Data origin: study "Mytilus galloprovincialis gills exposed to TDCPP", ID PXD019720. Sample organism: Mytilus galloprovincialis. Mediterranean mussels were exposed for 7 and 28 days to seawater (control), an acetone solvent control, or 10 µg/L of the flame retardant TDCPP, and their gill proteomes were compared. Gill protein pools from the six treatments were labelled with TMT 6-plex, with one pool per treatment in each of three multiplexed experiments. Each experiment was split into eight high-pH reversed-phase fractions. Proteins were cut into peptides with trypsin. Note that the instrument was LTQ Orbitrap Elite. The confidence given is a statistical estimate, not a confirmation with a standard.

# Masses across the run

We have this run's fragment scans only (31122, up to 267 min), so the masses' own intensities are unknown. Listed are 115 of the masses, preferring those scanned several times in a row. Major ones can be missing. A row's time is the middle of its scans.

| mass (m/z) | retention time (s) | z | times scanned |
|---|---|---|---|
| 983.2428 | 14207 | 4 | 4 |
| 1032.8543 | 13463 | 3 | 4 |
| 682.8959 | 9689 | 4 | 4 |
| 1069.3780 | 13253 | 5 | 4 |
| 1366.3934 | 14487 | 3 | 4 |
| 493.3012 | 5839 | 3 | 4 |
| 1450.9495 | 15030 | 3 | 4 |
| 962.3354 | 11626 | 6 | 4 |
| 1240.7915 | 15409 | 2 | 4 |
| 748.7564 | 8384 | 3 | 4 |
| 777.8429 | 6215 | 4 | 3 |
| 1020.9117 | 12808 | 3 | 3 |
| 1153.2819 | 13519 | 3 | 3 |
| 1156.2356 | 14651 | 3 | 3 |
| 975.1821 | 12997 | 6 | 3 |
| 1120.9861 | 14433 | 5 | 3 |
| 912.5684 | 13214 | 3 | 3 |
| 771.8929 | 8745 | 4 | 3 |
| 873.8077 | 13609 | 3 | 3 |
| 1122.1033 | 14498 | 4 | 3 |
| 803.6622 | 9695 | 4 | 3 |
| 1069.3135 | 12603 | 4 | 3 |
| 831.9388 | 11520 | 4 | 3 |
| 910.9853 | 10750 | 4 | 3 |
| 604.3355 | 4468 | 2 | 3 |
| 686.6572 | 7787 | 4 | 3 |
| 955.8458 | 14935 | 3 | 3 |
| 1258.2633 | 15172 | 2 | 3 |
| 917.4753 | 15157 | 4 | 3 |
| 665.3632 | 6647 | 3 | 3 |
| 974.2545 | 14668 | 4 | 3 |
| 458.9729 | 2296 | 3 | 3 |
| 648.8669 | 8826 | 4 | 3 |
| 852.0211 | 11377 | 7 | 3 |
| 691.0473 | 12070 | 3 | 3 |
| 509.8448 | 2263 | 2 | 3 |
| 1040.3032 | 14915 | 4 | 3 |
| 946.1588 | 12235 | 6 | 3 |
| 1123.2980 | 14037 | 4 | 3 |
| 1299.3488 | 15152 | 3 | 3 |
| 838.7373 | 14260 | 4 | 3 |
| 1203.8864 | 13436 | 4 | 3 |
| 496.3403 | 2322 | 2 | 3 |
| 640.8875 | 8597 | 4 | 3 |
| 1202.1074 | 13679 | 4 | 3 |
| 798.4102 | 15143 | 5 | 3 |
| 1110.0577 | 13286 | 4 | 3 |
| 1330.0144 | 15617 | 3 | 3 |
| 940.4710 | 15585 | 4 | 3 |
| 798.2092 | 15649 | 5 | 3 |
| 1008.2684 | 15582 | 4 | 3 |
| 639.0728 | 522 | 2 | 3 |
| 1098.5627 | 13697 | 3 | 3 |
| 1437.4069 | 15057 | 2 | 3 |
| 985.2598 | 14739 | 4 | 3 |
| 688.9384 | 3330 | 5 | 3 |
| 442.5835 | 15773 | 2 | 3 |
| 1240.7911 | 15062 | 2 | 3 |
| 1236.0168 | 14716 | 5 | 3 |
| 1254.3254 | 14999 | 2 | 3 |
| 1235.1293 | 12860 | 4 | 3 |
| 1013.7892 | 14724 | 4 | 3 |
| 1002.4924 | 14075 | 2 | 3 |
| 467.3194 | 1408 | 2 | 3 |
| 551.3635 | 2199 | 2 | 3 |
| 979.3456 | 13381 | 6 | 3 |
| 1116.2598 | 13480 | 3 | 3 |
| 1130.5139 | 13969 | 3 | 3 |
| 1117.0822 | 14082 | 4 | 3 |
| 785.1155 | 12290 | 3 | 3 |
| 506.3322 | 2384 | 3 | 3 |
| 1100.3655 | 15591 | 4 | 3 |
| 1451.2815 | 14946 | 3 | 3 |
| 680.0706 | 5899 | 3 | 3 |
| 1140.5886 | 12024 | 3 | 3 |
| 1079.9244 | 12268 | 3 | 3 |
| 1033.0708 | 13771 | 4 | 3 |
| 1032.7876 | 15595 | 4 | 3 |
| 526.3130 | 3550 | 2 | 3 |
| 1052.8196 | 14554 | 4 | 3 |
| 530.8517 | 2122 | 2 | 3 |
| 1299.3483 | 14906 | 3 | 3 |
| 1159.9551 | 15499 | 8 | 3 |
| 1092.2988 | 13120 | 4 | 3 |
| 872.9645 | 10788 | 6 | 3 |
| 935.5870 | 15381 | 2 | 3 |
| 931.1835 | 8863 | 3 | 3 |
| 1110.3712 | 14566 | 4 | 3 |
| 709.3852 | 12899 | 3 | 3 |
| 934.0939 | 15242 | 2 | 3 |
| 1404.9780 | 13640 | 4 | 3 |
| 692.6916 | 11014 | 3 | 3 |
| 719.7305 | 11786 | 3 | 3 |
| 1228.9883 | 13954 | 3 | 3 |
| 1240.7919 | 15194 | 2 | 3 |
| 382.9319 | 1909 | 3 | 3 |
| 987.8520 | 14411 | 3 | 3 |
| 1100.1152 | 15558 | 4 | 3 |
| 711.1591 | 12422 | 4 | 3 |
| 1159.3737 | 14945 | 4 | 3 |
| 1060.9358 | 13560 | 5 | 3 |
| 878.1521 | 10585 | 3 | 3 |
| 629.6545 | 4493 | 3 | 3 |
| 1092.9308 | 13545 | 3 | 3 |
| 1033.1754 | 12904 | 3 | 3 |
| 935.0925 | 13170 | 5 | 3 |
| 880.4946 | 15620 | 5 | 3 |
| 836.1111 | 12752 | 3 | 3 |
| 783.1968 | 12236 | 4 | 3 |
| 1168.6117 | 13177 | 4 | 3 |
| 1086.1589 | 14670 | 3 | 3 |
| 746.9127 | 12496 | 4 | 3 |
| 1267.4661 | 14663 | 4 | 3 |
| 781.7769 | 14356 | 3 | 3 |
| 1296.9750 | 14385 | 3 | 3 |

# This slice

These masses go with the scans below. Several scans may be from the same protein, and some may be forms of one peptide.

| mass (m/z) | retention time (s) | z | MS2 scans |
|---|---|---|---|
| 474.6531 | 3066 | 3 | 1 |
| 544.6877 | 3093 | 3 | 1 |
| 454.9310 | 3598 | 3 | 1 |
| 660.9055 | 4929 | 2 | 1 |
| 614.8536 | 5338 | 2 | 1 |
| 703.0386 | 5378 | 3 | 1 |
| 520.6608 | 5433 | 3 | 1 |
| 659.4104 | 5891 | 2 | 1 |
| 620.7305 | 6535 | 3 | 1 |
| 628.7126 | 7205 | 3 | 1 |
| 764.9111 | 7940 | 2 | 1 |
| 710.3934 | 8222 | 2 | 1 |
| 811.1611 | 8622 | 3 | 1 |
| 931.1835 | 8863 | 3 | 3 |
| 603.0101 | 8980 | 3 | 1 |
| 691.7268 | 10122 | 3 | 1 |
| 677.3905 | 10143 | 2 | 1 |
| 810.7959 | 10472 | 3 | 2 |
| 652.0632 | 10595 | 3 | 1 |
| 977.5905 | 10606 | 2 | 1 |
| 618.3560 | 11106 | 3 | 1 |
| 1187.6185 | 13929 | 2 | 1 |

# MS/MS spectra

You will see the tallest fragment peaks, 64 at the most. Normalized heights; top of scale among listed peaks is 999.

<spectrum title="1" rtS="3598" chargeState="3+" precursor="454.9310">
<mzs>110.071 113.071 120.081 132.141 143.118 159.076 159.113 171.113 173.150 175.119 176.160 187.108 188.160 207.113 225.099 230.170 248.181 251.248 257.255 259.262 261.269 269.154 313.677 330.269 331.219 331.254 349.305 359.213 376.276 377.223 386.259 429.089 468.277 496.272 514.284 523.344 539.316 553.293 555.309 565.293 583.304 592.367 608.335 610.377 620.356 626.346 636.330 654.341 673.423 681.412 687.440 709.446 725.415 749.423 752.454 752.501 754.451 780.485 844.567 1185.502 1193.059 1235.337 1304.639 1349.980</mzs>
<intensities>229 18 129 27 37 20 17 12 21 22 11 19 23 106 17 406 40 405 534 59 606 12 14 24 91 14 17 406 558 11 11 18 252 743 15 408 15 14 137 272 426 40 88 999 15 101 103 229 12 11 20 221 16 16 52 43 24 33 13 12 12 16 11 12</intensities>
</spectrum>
Fragment ions: 376.276 -> y1, 523.344 -> y2, 610.377 -> y3, 709.446 -> y4, 780.485 -> y5, 359.213 -> b1, 496.272 -> b2, 583.304 -> b3, 654.341 -> b4, 592.367 -> y3-H2O, 565.293 -> b3-H2O, 636.330 -> b4-H2O, 331.219 -> a1, 468.277 -> a2, 555.309 -> a3, 626.346 -> a4, 143.118 -> int. AV-CO, 159.076 -> int. SA, 159.113 -> int. VS-CO, 171.113 -> int. AV, 187.108 -> int. VS, 225.099 -> int. HS, 110.071 -> imm H, 120.081 -> imm F, 230.170 -> cleaved tag
Top candidate: (tmt)-EHSAVSFK(tmt)
Conf.: 0.99
Source protein: Protein disulfide-isomerase (MGAL_10B042352, A0A8B6BL85)

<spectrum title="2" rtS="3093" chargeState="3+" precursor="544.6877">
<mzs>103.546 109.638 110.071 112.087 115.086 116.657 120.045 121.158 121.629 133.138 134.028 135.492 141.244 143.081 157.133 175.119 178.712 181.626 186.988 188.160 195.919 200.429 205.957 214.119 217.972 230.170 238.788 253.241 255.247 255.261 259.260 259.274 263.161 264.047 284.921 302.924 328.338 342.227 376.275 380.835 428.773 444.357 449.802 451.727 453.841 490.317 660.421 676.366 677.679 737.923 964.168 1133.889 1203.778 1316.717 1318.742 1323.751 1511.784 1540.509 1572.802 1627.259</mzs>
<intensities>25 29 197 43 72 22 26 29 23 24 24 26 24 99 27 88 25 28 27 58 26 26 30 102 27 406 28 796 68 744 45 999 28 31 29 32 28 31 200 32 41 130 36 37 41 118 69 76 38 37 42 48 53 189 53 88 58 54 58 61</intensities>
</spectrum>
Fragment ions: no ion series assigned
Top candidate: none found

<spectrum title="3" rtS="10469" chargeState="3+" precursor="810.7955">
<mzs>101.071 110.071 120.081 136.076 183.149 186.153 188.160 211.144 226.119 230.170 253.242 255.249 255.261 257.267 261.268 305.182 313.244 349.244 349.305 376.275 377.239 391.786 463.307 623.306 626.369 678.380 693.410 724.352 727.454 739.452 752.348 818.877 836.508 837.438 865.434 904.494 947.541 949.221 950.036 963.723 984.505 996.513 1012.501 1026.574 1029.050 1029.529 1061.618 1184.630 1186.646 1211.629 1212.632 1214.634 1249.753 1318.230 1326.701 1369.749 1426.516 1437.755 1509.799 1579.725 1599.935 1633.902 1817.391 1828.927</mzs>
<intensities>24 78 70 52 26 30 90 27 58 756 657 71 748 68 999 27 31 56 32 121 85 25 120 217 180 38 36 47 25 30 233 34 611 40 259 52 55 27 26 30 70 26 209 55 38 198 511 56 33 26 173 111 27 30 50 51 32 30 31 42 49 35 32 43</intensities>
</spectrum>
Fragment ions: 376.275 -> y1, 463.307 -> y2, 626.369 -> y3, 739.452 -> y4, 836.508 -> y5, 1061.618 -> y7, 377.239 -> b1, 623.306 -> b3, 752.348 -> b4, 865.434 -> b5, 1012.501 -> b6, 1369.749 -> b7, 947.541 -> y6-NH3, 349.244 -> a1, 724.352 -> a4, 837.438 -> a5, 984.505 -> a6, 101.071 -> imm Q, 120.081 -> imm F, 136.076 -> imm Y, 230.170 -> cleaved tag
Top candidate: (tmt)-FMDELFK(tmt)PQPLYSK(tmt)
Conf.: 0.99
Source protein: Protein OSCP1 (MGAL_10B016273, A0A8B6ETI3)

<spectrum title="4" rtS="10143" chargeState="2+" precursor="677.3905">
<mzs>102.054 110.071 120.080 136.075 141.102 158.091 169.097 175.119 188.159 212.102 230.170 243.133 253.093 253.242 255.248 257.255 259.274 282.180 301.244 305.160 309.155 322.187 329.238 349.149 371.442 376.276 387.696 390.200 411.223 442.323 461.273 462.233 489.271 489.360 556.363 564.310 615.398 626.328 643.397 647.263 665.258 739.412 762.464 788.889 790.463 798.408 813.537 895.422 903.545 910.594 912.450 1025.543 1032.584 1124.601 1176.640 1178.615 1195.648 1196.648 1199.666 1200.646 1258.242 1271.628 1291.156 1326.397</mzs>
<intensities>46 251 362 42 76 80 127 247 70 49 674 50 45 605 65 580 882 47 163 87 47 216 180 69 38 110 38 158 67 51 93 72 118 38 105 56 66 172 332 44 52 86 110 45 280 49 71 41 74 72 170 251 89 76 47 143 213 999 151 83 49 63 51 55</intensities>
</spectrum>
Fragment ions: 175.119 -> y1, 322.187 -> y2, 564.310 -> y4, 798.408 -> y6, 912.450 -> y7, 1025.543 -> y8, 329.238 -> b1, 442.323 -> b2, 556.363 -> b3, 643.397 -> b4, 790.463 -> b5, 903.545 -> b6, 1032.584 -> b7, 158.091 -> y1-NH3, 305.160 -> y2-NH3, 895.422 -> y7-NH3, 301.244 -> a1, 615.398 -> a4, 762.464 -> a5, 349.149 -> int. NSF, 390.200 -> int. FLE, 462.233 -> int. INSF, 102.054 -> imm E, 120.080 -> imm F, 230.170 -> cleaved tag
Top candidate: (tmt)-VINSFLEFR
Conf.: 0.99
Source protein: N-acyl-aliphatic-L-amino acid amidohydrolase (MGAL_10B072487, A0A8B6CSM8)
Probable co-eluting peptide: (tmt)-C(cam)VHLPALEPLLHDAPPNILK(tmt) [z=4] - 376.276 -> y1, 489.271 -> b2, 489.360 -> y2, 626.328 -> b3, 739.412 -> b4, 813.537 -> y5, 910.594 -> y6

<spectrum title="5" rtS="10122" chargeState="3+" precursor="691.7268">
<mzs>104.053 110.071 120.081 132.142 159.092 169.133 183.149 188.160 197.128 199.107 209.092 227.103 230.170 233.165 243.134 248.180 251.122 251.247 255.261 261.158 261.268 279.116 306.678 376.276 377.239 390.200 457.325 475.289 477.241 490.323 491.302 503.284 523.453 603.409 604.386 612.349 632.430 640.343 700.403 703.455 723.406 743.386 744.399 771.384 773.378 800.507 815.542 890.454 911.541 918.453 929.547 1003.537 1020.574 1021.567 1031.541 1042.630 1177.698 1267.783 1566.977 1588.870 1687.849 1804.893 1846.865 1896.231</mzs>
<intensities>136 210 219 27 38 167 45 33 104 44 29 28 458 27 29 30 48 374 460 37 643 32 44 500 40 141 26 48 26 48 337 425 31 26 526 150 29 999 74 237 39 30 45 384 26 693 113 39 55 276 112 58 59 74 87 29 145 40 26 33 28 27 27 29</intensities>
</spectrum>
Fragment ions: 376.276 -> y1, 491.302 -> y2, 604.386 -> y3, 703.455 -> y4, 800.507 -> y5, 929.547 -> y6, 1042.630 -> y7, 390.200 -> b1, 503.284 -> b2, 640.343 -> b3, 771.384 -> b4, 918.453 -> b5, 1031.541 -> b6, 911.541 -> y6-H2O, 475.289 -> a2, 612.349 -> a3, 743.386 -> a4, 890.454 -> a5, 1003.537 -> a6, 169.133 -> int. PV-CO, 197.128 -> int. PV, 199.107 -> int. EP-CO, 209.092 -> int. EP-H2O, 227.103 -> int. EP, 233.165 -> int. FL-CO, 243.134 -> int. IE, 251.122 -> int. MF-CO, 261.158 -> int. FL, 279.116 -> int. MF, 104.053 -> imm M, 110.071 -> imm H, 120.081 -> imm F, 230.170 -> cleaved tag
Top candidate: (tmt)-C(cam)LHMFLIEPVIDK(tmt)
Conf.: 0.99
Source protein: Sorting nexin-3 (MGAL_10B035905, A0A8B6CN16)

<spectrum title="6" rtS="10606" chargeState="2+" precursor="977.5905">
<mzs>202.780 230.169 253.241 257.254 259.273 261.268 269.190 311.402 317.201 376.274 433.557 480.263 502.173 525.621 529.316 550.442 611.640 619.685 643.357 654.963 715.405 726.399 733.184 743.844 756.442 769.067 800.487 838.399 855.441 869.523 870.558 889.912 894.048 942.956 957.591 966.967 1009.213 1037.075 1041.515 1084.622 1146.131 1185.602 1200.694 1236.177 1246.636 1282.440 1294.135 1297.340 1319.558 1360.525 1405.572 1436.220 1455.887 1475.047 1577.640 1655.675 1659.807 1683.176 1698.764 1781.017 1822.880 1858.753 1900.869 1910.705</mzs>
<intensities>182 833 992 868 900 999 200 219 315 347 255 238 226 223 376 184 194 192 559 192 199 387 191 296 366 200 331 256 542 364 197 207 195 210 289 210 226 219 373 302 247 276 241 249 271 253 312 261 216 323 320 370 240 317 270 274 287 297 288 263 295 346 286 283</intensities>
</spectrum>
Fragment ions: 376.274 -> y1, 870.558 -> y6, 957.591 -> y7, 529.316 -> b3, 643.357 -> b4, 756.442 -> b5, 869.523 -> b6, 1084.622 -> b8, 230.169 -> cleaved tag
Top candidate: (tmt)-ALDNLIQSGPNLLK(tmt)
Conf.: 0.90
Source protein: RRM domain-containing protein (MGAL_10B020971, A0A8B6BZT7)

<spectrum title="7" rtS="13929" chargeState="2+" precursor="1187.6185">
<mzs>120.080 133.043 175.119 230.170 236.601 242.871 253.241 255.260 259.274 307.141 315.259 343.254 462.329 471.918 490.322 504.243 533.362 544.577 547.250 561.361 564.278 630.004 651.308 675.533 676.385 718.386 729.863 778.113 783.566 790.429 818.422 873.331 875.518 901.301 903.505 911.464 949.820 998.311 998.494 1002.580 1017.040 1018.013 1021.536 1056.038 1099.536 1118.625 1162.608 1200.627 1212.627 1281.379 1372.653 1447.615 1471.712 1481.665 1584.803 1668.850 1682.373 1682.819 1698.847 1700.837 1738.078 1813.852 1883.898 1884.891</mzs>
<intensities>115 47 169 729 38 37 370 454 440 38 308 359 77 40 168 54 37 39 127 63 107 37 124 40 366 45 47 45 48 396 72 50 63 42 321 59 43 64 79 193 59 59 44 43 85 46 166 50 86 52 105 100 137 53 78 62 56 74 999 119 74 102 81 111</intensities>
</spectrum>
Fragment ions: 175.119 -> y1, 564.278 -> y4, 651.308 -> y5, 911.464 -> y7, 998.494 -> y8, 1099.536 -> y9, 1212.627 -> y10, 1372.653 -> y11, 1471.712 -> y12, 1584.803 -> y13, 1698.847 -> y15, 1884.891 -> y17, 343.254 -> b1, 490.322 -> b2, 561.361 -> b3, 676.385 -> b4, 790.429 -> b6, 903.505 -> b7, 1002.580 -> b8, 1162.608 -> b9, 547.250 -> y4-NH3, 315.259 -> a1, 462.329 -> a2, 533.362 -> a3, 875.518 -> a7, 120.080 -> imm F, 133.043 -> imm C(cam), 230.170 -> cleaved tag
Top candidate: (tmt)-LFADGGIVC(cam)LTSFISPYER
Conf.: 0.99
Source protein: 3'-phosphoadenosine 5'-phosphosulfate synthase (MGAL_10B045883, A0A8B6E9E5)

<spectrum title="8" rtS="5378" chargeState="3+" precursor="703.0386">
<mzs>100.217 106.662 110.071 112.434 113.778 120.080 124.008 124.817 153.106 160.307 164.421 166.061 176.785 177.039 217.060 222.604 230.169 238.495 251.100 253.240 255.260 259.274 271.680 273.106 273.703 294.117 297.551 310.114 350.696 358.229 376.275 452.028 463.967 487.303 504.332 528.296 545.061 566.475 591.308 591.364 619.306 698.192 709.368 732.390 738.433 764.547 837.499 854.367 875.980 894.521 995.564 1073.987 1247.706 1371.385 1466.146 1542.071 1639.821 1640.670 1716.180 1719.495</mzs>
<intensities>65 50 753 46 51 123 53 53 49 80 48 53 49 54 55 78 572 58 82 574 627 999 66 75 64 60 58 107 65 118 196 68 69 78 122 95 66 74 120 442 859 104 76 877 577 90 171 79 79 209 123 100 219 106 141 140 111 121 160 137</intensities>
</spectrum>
Fragment ions: 376.275 -> y1, 504.332 -> y2, 591.364 -> y3, 738.433 -> y4, 837.499 -> y5, 894.521 -> y6, 995.564 -> y7, 358.229 -> b1, 619.306 -> b3, 732.390 -> b4, 487.303 -> y2-NH3, 591.308 -> a3, 310.114 -> int. HGD, 110.071 -> imm H, 120.080 -> imm F, 230.169 -> cleaved tag
Top candidate: (tmt)-QTC(cam)IHGDATGVFSQK(tmt)
Conf.: 0.99
Source protein: aralkylamine N-acetyltransferase (MGAL_10B090245, A0A8B6CE05)

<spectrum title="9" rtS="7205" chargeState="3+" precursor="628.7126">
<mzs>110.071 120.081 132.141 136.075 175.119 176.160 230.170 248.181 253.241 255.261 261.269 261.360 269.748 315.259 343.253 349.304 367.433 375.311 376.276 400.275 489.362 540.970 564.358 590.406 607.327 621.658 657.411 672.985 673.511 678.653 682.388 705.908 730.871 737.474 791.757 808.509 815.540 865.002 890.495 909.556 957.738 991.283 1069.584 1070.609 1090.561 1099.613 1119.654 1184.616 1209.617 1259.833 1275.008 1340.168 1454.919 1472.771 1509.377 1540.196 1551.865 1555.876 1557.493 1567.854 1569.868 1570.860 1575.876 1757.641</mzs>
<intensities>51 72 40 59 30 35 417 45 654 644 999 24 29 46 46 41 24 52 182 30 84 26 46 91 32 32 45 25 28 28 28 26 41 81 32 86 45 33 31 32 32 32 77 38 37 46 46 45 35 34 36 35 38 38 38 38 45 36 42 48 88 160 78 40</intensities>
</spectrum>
Fragment ions: 376.276 -> y1, 489.362 -> y2, 590.406 -> y3, 737.474 -> y4, 808.509 -> y5, 909.556 -> y6, 1069.584 -> y7, 1184.616 -> y8, 343.253 -> b1, 815.540 -> b3, 315.259 -> a1, 120.081 -> imm F, 230.170 -> cleaved tag
Top candidate: (tmt)-LK(tmt)DC(cam)TAFTLK(tmt)
Conf.: 0.99
Source protein: 3'-phosphoadenosine 5'-phosphosulfate synthase (MGAL_10B045883, A0A8B6E9E5)

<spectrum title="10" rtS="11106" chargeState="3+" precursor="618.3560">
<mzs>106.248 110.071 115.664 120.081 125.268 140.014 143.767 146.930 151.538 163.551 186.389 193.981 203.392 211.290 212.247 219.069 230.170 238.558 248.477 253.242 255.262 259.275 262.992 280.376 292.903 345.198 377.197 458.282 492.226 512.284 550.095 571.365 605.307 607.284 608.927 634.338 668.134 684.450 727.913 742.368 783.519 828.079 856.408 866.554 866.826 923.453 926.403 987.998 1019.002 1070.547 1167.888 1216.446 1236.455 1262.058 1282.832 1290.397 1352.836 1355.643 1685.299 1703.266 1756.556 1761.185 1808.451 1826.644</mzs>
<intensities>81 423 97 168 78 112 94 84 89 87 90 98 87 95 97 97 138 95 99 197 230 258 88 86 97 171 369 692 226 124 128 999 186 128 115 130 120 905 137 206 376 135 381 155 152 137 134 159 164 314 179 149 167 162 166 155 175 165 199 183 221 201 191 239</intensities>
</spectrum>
Fragment ions: 377.197 -> y3, 492.226 -> y4, 605.307 -> y5, 742.368 -> y6, 856.408 -> y7, 1070.547 -> y9, 345.198 -> b1, 458.282 -> b2, 571.365 -> b3, 684.450 -> b4, 783.519 -> b5, 866.554 -> b6-H2O, 110.071 -> imm H, 230.170 -> cleaved tag
Top candidate: (tmt)-DIILVTLNHLDAMR
Conf.: 0.99
Source protein: Protein OSCP1 (MGAL_10B016273, A0A8B6ETI3)

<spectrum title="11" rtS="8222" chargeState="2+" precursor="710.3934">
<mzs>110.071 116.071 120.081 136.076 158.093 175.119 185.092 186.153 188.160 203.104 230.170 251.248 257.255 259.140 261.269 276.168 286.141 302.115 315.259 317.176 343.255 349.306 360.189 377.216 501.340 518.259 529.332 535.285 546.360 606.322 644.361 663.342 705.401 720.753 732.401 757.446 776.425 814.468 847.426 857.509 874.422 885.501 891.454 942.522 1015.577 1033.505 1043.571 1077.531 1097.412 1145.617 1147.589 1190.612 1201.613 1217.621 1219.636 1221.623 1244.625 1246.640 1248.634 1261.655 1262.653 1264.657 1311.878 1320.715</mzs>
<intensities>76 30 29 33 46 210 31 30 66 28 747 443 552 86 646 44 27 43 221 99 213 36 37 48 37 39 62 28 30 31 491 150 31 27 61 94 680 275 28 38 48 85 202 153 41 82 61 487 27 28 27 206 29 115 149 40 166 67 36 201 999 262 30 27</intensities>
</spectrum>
Fragment ions: 663.342 -> y7, 776.425 -> y8, 891.454 -> y9, 1077.531 -> y10, 343.255 -> b1, 529.332 -> b2, 644.361 -> b3, 757.446 -> b4, 885.501 -> b5, 942.522 -> b6, 1043.571 -> b7, 874.422 -> y9-NH3, 315.259 -> a1, 501.340 -> a2, 857.509 -> a5, 1015.577 -> a7, 230.170 -> cleaved tag
Top candidate: (tmt)-LWDLQGTTAVS
Conf.: 0.90
Source protein: Serine/threonine-protein phosphatase (MGAL_10B079012, A0A8B6GWK8)

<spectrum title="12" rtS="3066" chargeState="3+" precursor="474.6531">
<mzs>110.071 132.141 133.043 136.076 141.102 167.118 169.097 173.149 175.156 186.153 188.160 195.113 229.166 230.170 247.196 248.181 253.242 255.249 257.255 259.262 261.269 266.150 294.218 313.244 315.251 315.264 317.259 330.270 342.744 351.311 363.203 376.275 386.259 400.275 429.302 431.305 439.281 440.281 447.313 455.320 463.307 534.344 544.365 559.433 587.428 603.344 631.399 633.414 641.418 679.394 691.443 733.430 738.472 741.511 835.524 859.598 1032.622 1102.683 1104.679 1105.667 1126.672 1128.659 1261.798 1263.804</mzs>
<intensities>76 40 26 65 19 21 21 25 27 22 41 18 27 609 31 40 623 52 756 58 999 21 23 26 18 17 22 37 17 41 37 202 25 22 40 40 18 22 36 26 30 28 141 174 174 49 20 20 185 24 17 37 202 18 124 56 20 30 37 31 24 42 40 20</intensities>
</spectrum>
Fragment ions: 376.275 -> y1, 544.365 -> y3, 641.418 -> y4, 738.472 -> y5, 835.524 -> y6, 587.428 -> b1, 294.218 -> b1 2+, 342.744 -> b2 2+, 455.320 -> y2-H2O, 559.433 -> a1, 266.150 -> int. PPA, 363.203 -> int. PPPA, 230.170 -> cleaved tag
Top candidate: (tmt)-K(tmt)PPPAPK(tmt)
Conf.: 0.95
Source protein: Myosin I (MGAL_10B069192, A0A8B6C3L8)

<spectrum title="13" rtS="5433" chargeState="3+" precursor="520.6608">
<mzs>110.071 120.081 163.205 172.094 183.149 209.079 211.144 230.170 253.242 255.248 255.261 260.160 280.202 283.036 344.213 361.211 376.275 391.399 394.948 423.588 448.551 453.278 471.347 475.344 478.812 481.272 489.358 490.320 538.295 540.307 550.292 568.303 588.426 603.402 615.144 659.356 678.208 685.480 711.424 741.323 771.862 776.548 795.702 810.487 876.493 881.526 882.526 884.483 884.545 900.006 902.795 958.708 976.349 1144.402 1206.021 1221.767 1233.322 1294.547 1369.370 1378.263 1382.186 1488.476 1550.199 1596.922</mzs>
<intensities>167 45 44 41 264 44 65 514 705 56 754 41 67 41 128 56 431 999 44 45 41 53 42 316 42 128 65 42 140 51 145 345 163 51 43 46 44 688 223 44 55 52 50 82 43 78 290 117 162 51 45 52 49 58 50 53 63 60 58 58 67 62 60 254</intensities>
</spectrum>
Fragment ions: 376.275 -> y1, 475.344 -> y2, 588.426 -> y3, 685.480 -> y4, 344.213 -> b1, 481.272 -> b2, 568.303 -> b3, 550.292 -> b3-H2O, 453.278 -> a2, 540.307 -> a3, 110.071 -> imm H, 230.170 -> cleaved tag
Top candidate: (tmt)-NHSPPIPLVK(tmt)
Conf.: 0.99
Source protein: Protein disulfide-isomerase (MGAL_10B042352, A0A8B6BL85)

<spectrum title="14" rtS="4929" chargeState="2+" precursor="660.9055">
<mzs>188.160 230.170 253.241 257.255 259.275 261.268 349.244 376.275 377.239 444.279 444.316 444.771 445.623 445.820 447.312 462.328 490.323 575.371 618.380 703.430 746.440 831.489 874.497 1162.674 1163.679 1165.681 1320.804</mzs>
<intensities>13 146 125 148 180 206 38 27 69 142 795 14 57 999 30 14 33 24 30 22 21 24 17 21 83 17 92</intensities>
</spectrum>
Fragment ions: 376.275 -> y1, 447.312 -> y2, 575.371 -> y3, 703.430 -> y4, 831.489 -> y5, 377.239 -> b1, 490.323 -> b2, 618.380 -> b3, 746.440 -> b4, 874.497 -> b5, 349.244 -> a1, 462.328 -> a2, 1320.804 -> prec, 230.170 -> cleaved tag
Top candidate: (tmt)-FIQQQAK(tmt)
Conf.: 0.85
Alternative assignments: (tmt)-FLQQQAK(tmt) (prob. 0.05)
These differ only by I and L, which have the same mass.
Source protein: Uncharacterized protein (MGAL_10B093466, A0A8B6BXC1)

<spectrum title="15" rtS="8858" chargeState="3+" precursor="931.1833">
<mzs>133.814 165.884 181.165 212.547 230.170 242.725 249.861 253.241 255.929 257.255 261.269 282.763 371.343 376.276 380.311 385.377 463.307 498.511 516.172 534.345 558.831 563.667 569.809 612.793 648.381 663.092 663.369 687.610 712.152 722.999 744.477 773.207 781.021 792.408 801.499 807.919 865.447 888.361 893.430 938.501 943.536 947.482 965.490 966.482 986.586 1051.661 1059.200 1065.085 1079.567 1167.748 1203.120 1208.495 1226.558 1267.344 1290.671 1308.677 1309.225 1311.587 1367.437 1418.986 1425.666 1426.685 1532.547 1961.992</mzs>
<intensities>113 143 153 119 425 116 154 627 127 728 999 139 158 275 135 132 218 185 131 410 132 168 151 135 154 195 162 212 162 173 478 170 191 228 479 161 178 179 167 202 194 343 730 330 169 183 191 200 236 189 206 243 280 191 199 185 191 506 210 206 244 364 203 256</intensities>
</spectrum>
Fragment ions: 376.276 -> y1, 463.307 -> y2, 534.345 -> y3, 744.477 -> y5, 801.499 -> y6, 986.586 -> y8, 1065.085 -> y20 2+, 663.369 -> b4, 965.490 -> b8, 947.482 -> b8-H2O, 1290.671 -> b11-NH3, 230.170 -> cleaved tag
Top candidate: (tmt)-GFTQSGGTIQTISLGQGQGPIASK(tmt)
Conf.: 0.90
Source protein: Dynein axonemal heavy chain 7 (MGAL_10B059751, A0A8B6GAC6)

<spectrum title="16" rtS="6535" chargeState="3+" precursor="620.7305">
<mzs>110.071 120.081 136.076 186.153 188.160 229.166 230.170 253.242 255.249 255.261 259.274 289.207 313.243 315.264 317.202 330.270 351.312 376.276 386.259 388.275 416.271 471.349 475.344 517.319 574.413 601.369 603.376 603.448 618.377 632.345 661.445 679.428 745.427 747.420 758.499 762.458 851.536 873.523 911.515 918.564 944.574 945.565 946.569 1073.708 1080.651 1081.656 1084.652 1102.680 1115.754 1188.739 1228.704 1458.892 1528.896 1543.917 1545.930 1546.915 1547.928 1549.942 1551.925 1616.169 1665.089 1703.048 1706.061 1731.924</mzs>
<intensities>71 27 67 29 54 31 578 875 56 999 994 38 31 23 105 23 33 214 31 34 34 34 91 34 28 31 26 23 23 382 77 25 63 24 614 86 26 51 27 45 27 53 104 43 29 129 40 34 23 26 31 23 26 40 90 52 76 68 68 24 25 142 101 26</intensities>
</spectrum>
Fragment ions: 376.276 -> y1, 475.344 -> y2, 574.413 -> y3, 661.445 -> y4, 758.499 -> y5, 1115.754 -> y6, 317.202 -> b1, 416.271 -> b2, 517.319 -> b3, 632.345 -> b4, 745.427 -> b5, 1102.680 -> b6, 289.207 -> a1, 388.275 -> a2, 230.170 -> cleaved tag
Top candidate: (tmt)-SVTDLK(tmt)PSVVK(tmt)
Conf.: 0.99
Source protein: Uncharacterized protein (MGAL_10B033650, A0A8B6G177)

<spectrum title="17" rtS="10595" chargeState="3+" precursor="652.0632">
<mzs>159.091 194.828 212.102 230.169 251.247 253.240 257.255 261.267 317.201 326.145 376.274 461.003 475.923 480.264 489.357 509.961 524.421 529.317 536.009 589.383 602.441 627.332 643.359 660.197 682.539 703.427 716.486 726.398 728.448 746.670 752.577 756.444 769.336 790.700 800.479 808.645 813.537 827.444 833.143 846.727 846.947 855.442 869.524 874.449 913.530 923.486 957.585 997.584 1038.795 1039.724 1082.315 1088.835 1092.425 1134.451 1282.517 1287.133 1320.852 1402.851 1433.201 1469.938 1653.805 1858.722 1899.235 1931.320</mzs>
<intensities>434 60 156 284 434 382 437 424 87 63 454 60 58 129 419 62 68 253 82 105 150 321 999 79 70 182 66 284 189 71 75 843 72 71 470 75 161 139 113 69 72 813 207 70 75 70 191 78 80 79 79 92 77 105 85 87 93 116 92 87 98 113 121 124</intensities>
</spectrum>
Same neutral mass as scan 6, at another charge and at about the same time. Recurring here: that scan's b3, b4, b5, b6, y1 and y7.
Fragment ions: 376.274 -> y1, 489.357 -> y2, 602.441 -> y3, 716.486 -> y4, 813.537 -> y5, 957.585 -> y7, 529.317 -> b3, 643.359 -> b4, 756.444 -> b5, 869.524 -> b6, 997.584 -> b7, 728.448 -> a5, 230.169 -> cleaved tag
Top candidate: (tmt)-ALDNLIQSGPNLLK(tmt)
Conf.: 0.99
Source protein: RRM domain-containing protein (MGAL_10B020971, A0A8B6BZT7)

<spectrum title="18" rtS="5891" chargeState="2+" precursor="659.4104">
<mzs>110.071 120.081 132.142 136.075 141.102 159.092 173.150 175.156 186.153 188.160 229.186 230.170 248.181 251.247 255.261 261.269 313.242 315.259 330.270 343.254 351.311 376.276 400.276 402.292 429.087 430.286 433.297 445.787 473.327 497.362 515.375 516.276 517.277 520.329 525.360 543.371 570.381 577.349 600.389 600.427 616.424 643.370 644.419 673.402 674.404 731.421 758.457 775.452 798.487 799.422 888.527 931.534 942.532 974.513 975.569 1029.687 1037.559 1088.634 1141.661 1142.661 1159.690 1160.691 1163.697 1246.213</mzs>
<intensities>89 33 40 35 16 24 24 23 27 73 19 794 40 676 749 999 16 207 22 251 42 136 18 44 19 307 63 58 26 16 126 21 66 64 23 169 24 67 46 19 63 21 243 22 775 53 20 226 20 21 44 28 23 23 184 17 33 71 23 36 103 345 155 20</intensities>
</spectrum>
Fragment ions: 376.276 -> y1, 433.297 -> y2, 520.329 -> y3, 577.349 -> y4, 674.404 -> y5, 775.452 -> y6, 888.527 -> y7, 975.569 -> y8, 343.254 -> b1, 430.286 -> b2, 543.371 -> b3, 644.419 -> b4, 798.487 -> b6, 525.360 -> b3-H2O, 315.259 -> a1, 402.292 -> a2, 515.375 -> a3, 616.424 -> a4, 230.170 -> cleaved tag
Top candidate: (tmt)-LSITPGSGK(tmt)
Conf.: 0.99
Source protein: EF-hand domain-containing protein (MGAL_10B057495, A0A8B6G050)

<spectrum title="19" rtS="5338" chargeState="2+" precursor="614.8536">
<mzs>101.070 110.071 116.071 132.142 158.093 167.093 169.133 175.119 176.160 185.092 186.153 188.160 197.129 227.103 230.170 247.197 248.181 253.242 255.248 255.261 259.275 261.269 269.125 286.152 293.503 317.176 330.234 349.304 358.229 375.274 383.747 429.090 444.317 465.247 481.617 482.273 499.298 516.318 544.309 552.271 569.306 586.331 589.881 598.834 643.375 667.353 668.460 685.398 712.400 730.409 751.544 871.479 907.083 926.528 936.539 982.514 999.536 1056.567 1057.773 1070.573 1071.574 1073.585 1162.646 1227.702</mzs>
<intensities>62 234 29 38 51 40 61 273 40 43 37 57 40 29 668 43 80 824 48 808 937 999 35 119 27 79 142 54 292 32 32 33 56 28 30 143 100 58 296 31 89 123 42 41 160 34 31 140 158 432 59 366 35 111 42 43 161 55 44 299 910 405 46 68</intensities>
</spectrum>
Fragment ions: 175.119 -> y1, 499.298 -> y4, 586.331 -> y5, 685.398 -> y6, 871.479 -> y7, 358.229 -> b1, 544.309 -> b2, 643.375 -> b3, 730.409 -> b4, 926.528 -> b6, 158.093 -> y1-NH3, 286.152 -> y2-NH3, 482.273 -> y4-NH3, 569.306 -> y5-NH3, 712.400 -> b4-H2O, 330.234 -> a1, 516.318 -> a2, 101.070 -> imm Q, 230.170 -> cleaved tag
Top candidate: (tmt)-QWVSPVQR
Conf.: 0.99
Source protein: EF-hand domain-containing protein (MGAL_10B057750, A0A8B6FD99)

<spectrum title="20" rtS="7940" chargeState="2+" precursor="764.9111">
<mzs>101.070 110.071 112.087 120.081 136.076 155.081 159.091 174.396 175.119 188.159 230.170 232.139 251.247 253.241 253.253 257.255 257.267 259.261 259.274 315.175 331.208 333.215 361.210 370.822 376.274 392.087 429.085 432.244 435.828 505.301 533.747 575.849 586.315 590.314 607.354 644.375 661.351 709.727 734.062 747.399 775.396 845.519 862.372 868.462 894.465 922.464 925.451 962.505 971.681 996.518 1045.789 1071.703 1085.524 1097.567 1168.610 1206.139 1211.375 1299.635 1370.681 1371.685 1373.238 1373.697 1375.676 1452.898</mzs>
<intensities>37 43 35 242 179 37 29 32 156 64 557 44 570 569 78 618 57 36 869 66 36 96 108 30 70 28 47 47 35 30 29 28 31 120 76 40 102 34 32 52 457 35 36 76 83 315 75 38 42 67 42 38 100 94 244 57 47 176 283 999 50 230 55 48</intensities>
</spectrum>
Fragment ions: 175.119 -> y1, 232.139 -> y2, 331.208 -> y3, 607.354 -> y5, 868.462 -> y7, 996.518 -> y9, 1097.567 -> y10, 1168.610 -> y11, 361.210 -> b1, 432.244 -> b2, 590.314 -> b4, 661.351 -> b5, 775.396 -> b6, 922.464 -> b7, 1085.524 -> b8, 333.215 -> a1, 505.301 -> a3, 747.399 -> a6, 894.465 -> a7, 112.087 -> imm R-NH3, 120.081 -> imm F, 136.076 -> imm Y, 230.170 -> cleaved tag
Top candidate: (tmt)-MATGANFYIVGR
Conf.: 0.99
Source protein: 3'-phosphoadenosine 5'-phosphosulfate synthase (MGAL_10B045883, A0A8B6E9E5)

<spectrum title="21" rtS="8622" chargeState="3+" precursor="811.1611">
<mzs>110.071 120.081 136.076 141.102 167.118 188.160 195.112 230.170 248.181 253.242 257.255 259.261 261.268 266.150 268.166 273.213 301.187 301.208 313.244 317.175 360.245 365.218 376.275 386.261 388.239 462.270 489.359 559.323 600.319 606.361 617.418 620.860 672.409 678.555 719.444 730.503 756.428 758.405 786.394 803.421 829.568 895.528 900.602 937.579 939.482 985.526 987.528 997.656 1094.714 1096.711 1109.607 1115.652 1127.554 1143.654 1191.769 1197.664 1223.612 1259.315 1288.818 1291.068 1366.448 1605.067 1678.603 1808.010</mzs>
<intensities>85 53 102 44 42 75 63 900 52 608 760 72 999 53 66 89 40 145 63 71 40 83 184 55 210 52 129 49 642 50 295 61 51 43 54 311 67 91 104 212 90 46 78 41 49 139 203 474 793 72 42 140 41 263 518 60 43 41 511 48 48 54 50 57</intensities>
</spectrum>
Fragment ions: 376.275 -> y1, 489.359 -> y2, 617.418 -> y3, 730.503 -> y4, 829.568 -> y5, 900.602 -> y6, 997.656 -> y7, 1094.714 -> y8, 1191.769 -> y9, 1288.818 -> y10, 301.208 -> b1, 388.239 -> b2, 600.319 -> b4, 786.394 -> b5, 1143.654 -> b6, 620.860 -> b7 2+, 273.213 -> a1, 360.245 -> a2, 758.405 -> a5, 167.118 -> int. PP-CO, 195.112 -> int. PP, 266.150 -> int. PPA, 268.166 -> int. PAV, 365.218 -> int. PPAV, 462.270 -> int. PPPAV, 559.323 -> int. PPPPAV, 606.361 -> int. PPAVIQ, 756.428 -> int. PDWK(tmt), 230.170 -> cleaved tag
Top candidate: (tmt)-ASPDWK(tmt)PPPPAVIQLK(tmt)
Conf.: 0.99
Source protein: Protein disulfide-isomerase (MGAL_10B042352, A0A8B6BL85)

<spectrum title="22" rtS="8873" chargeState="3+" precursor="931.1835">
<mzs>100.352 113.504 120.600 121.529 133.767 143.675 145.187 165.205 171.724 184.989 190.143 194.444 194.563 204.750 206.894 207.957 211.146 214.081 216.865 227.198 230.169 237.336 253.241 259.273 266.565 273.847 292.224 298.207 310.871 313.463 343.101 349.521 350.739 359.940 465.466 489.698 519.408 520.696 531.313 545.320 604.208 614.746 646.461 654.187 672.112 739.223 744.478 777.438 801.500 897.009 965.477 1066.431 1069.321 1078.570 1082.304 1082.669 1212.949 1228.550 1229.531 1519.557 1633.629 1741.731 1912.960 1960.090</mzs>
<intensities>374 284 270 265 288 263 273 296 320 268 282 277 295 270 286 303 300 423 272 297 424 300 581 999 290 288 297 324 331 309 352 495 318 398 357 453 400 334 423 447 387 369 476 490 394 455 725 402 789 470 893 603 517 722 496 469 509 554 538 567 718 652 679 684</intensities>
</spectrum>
The same precursor as scan 15 and at about the same time. Shared peaks include that scan's b8, y5 and y6.
Fragment ions: 744.478 -> y5, 801.500 -> y6, 965.477 -> b8, 1078.570 -> b9, 230.169 -> cleaved tag
Top candidate: (tmt)-GFTQSGGTIQTISLGQGQGPIASK(tmt)
Conf.: 0.60
Alternative assignments: something else (prob. 0.40)
Source protein: Dynein axonemal heavy chain 7 (MGAL_10B059751, A0A8B6GAC6), if the peptide is right

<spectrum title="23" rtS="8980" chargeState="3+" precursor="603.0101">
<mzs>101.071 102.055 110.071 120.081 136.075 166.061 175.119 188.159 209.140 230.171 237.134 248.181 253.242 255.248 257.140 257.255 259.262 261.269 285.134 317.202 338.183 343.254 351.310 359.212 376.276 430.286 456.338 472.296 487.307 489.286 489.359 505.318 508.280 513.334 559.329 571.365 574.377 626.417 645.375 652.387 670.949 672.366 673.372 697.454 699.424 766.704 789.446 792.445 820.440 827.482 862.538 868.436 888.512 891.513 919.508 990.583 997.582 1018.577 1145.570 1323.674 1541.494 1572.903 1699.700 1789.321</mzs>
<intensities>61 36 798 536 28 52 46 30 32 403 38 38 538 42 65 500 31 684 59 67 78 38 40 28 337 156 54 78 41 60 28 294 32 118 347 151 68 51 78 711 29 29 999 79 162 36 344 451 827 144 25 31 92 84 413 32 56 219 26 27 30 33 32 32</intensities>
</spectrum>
Fragment ions: 376.276 -> y1, 505.318 -> y2, 652.387 -> y3, 789.446 -> y4, 888.512 -> y5, 317.202 -> b1, 430.286 -> b2, 559.329 -> b3, 673.372 -> b4, 820.440 -> b5, 919.508 -> b6, 1018.577 -> b7, 487.307 -> y2-H2O, 645.375 -> a4, 792.445 -> a5, 891.513 -> a6, 990.583 -> a7, 209.140 -> int. VH-CO, 237.134 -> int. VH, 257.140 -> int. HF-CO, 285.134 -> int. HF, 102.055 -> imm E, 110.071 -> imm H, 120.081 -> imm F, 230.171 -> cleaved tag
Top candidate: (tmt)-SLENFVVHFEK(tmt)
Conf.: 0.99
Source protein: W2 domain-containing protein (MGAL_10B054127, A0A8B6D9H8)

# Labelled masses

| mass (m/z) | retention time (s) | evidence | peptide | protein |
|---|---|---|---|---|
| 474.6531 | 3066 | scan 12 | (tmt)-K(tmt)PPPAPK(tmt) | Myosin I (A0A8B6C3L8) |
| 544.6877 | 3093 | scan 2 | unknown | - |
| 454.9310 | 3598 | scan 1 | (tmt)-EHSAVSFK(tmt) | Protein disulfide-isomerase (A0A8B6BL85) |
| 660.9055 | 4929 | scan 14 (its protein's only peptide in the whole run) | (tmt)-FIQQQAK(tmt) | Uncharacterized protein (A0A8B6BXC1) (rests on one peptide) |
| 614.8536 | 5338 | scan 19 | (tmt)-QWVSPVQR | EF-hand domain-containing protein (A0A8B6FD99) |
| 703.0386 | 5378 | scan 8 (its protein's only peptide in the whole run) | (tmt)-QTC(cam)IHGDATGVFSQK(tmt) | aralkylamine N-acetyltransferase (A0A8B6CE05) (rests on one peptide) |
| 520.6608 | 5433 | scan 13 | (tmt)-NHSPPIPLVK(tmt) | Protein disulfide-isomerase (A0A8B6BL85) |
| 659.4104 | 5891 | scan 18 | (tmt)-LSITPGSGK(tmt) | EF-hand domain-containing protein (A0A8B6G050) |
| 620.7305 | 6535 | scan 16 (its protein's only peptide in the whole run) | (tmt)-SVTDLK(tmt)PSVVK(tmt) | Uncharacterized protein (A0A8B6G177) (rests on one peptide) |
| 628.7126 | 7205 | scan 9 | (tmt)-LK(tmt)DC(cam)TAFTLK(tmt) | 3'-phosphoadenosine 5'-phosphosulfate synthase (A0A8B6E9E5) |
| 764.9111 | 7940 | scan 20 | (tmt)-MATGANFYIVGR | 3'-phosphoadenosine 5'-phosphosulfate synthase (A0A8B6E9E5) |
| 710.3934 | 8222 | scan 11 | (tmt)-LWDLQGTTAVS | Serine/threonine-protein phosphatase (A0A8B6GWK8) |
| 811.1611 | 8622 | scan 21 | (tmt)-ASPDWK(tmt)PPPPAVIQLK(tmt) | Protein disulfide-isomerase (A0A8B6BL85) |
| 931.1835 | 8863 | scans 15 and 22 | (tmt)-GFTQSGGTIQTISLGQGQGPIASK(tmt) | Dynein axonemal heavy chain 7 (A0A8B6GAC6) |
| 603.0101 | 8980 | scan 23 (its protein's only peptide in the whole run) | (tmt)-SLENFVVHFEK(tmt) | W2 domain-containing protein (A0A8B6D9H8) (rests on one peptide) |
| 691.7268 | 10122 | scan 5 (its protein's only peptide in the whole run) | (tmt)-C(cam)LHMFLIEPVIDK(tmt) | Sorting nexin-3 (A0A8B6CN16) (rests on one peptide) |
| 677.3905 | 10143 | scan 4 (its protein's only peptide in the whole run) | (tmt)-VINSFLEFR | N-acyl-aliphatic-L-amino acid amidohydrolase (A0A8B6CSM8) (rests on one peptide) |
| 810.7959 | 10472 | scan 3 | (tmt)-FMDELFK(tmt)PQPLYSK(tmt) | Protein OSCP1 (A0A8B6ETI3) |
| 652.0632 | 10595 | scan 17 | (tmt)-ALDNLIQSGPNLLK(tmt) | RRM domain-containing protein (A0A8B6BZT7) |
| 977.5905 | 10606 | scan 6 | (tmt)-ALDNLIQSGPNLLK(tmt) | RRM domain-containing protein (A0A8B6BZT7) |
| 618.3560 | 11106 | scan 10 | (tmt)-DIILVTLNHLDAMR | Protein OSCP1 (A0A8B6ETI3) |
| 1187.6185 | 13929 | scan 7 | (tmt)-LFADGGIVC(cam)LTSFISPYER | 3'-phosphoadenosine 5'-phosphosulfate synthase (A0A8B6E9E5) |

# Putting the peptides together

- Scans 1, 13 and 21: 3 peptides of Protein disulfide-isomerase (MGAL_10B042352, A0A8B6BL85). These scans cover residues 144-159, 201-210 and 605-612 of its 617 residues.
- Scans 3 and 10: 2 peptides of Protein OSCP1 (MGAL_10B016273, A0A8B6ETI3). These scans cover residues 51-64 and 110-123 of its 156 residues.
- Scans 7, 9 and 20: 3 peptides of 3'-phosphoadenosine 5'-phosphosulfate synthase (MGAL_10B045883, A0A8B6E9E5). These scans cover residues 108-126, 309-318 and 499-510 of its 612 residues.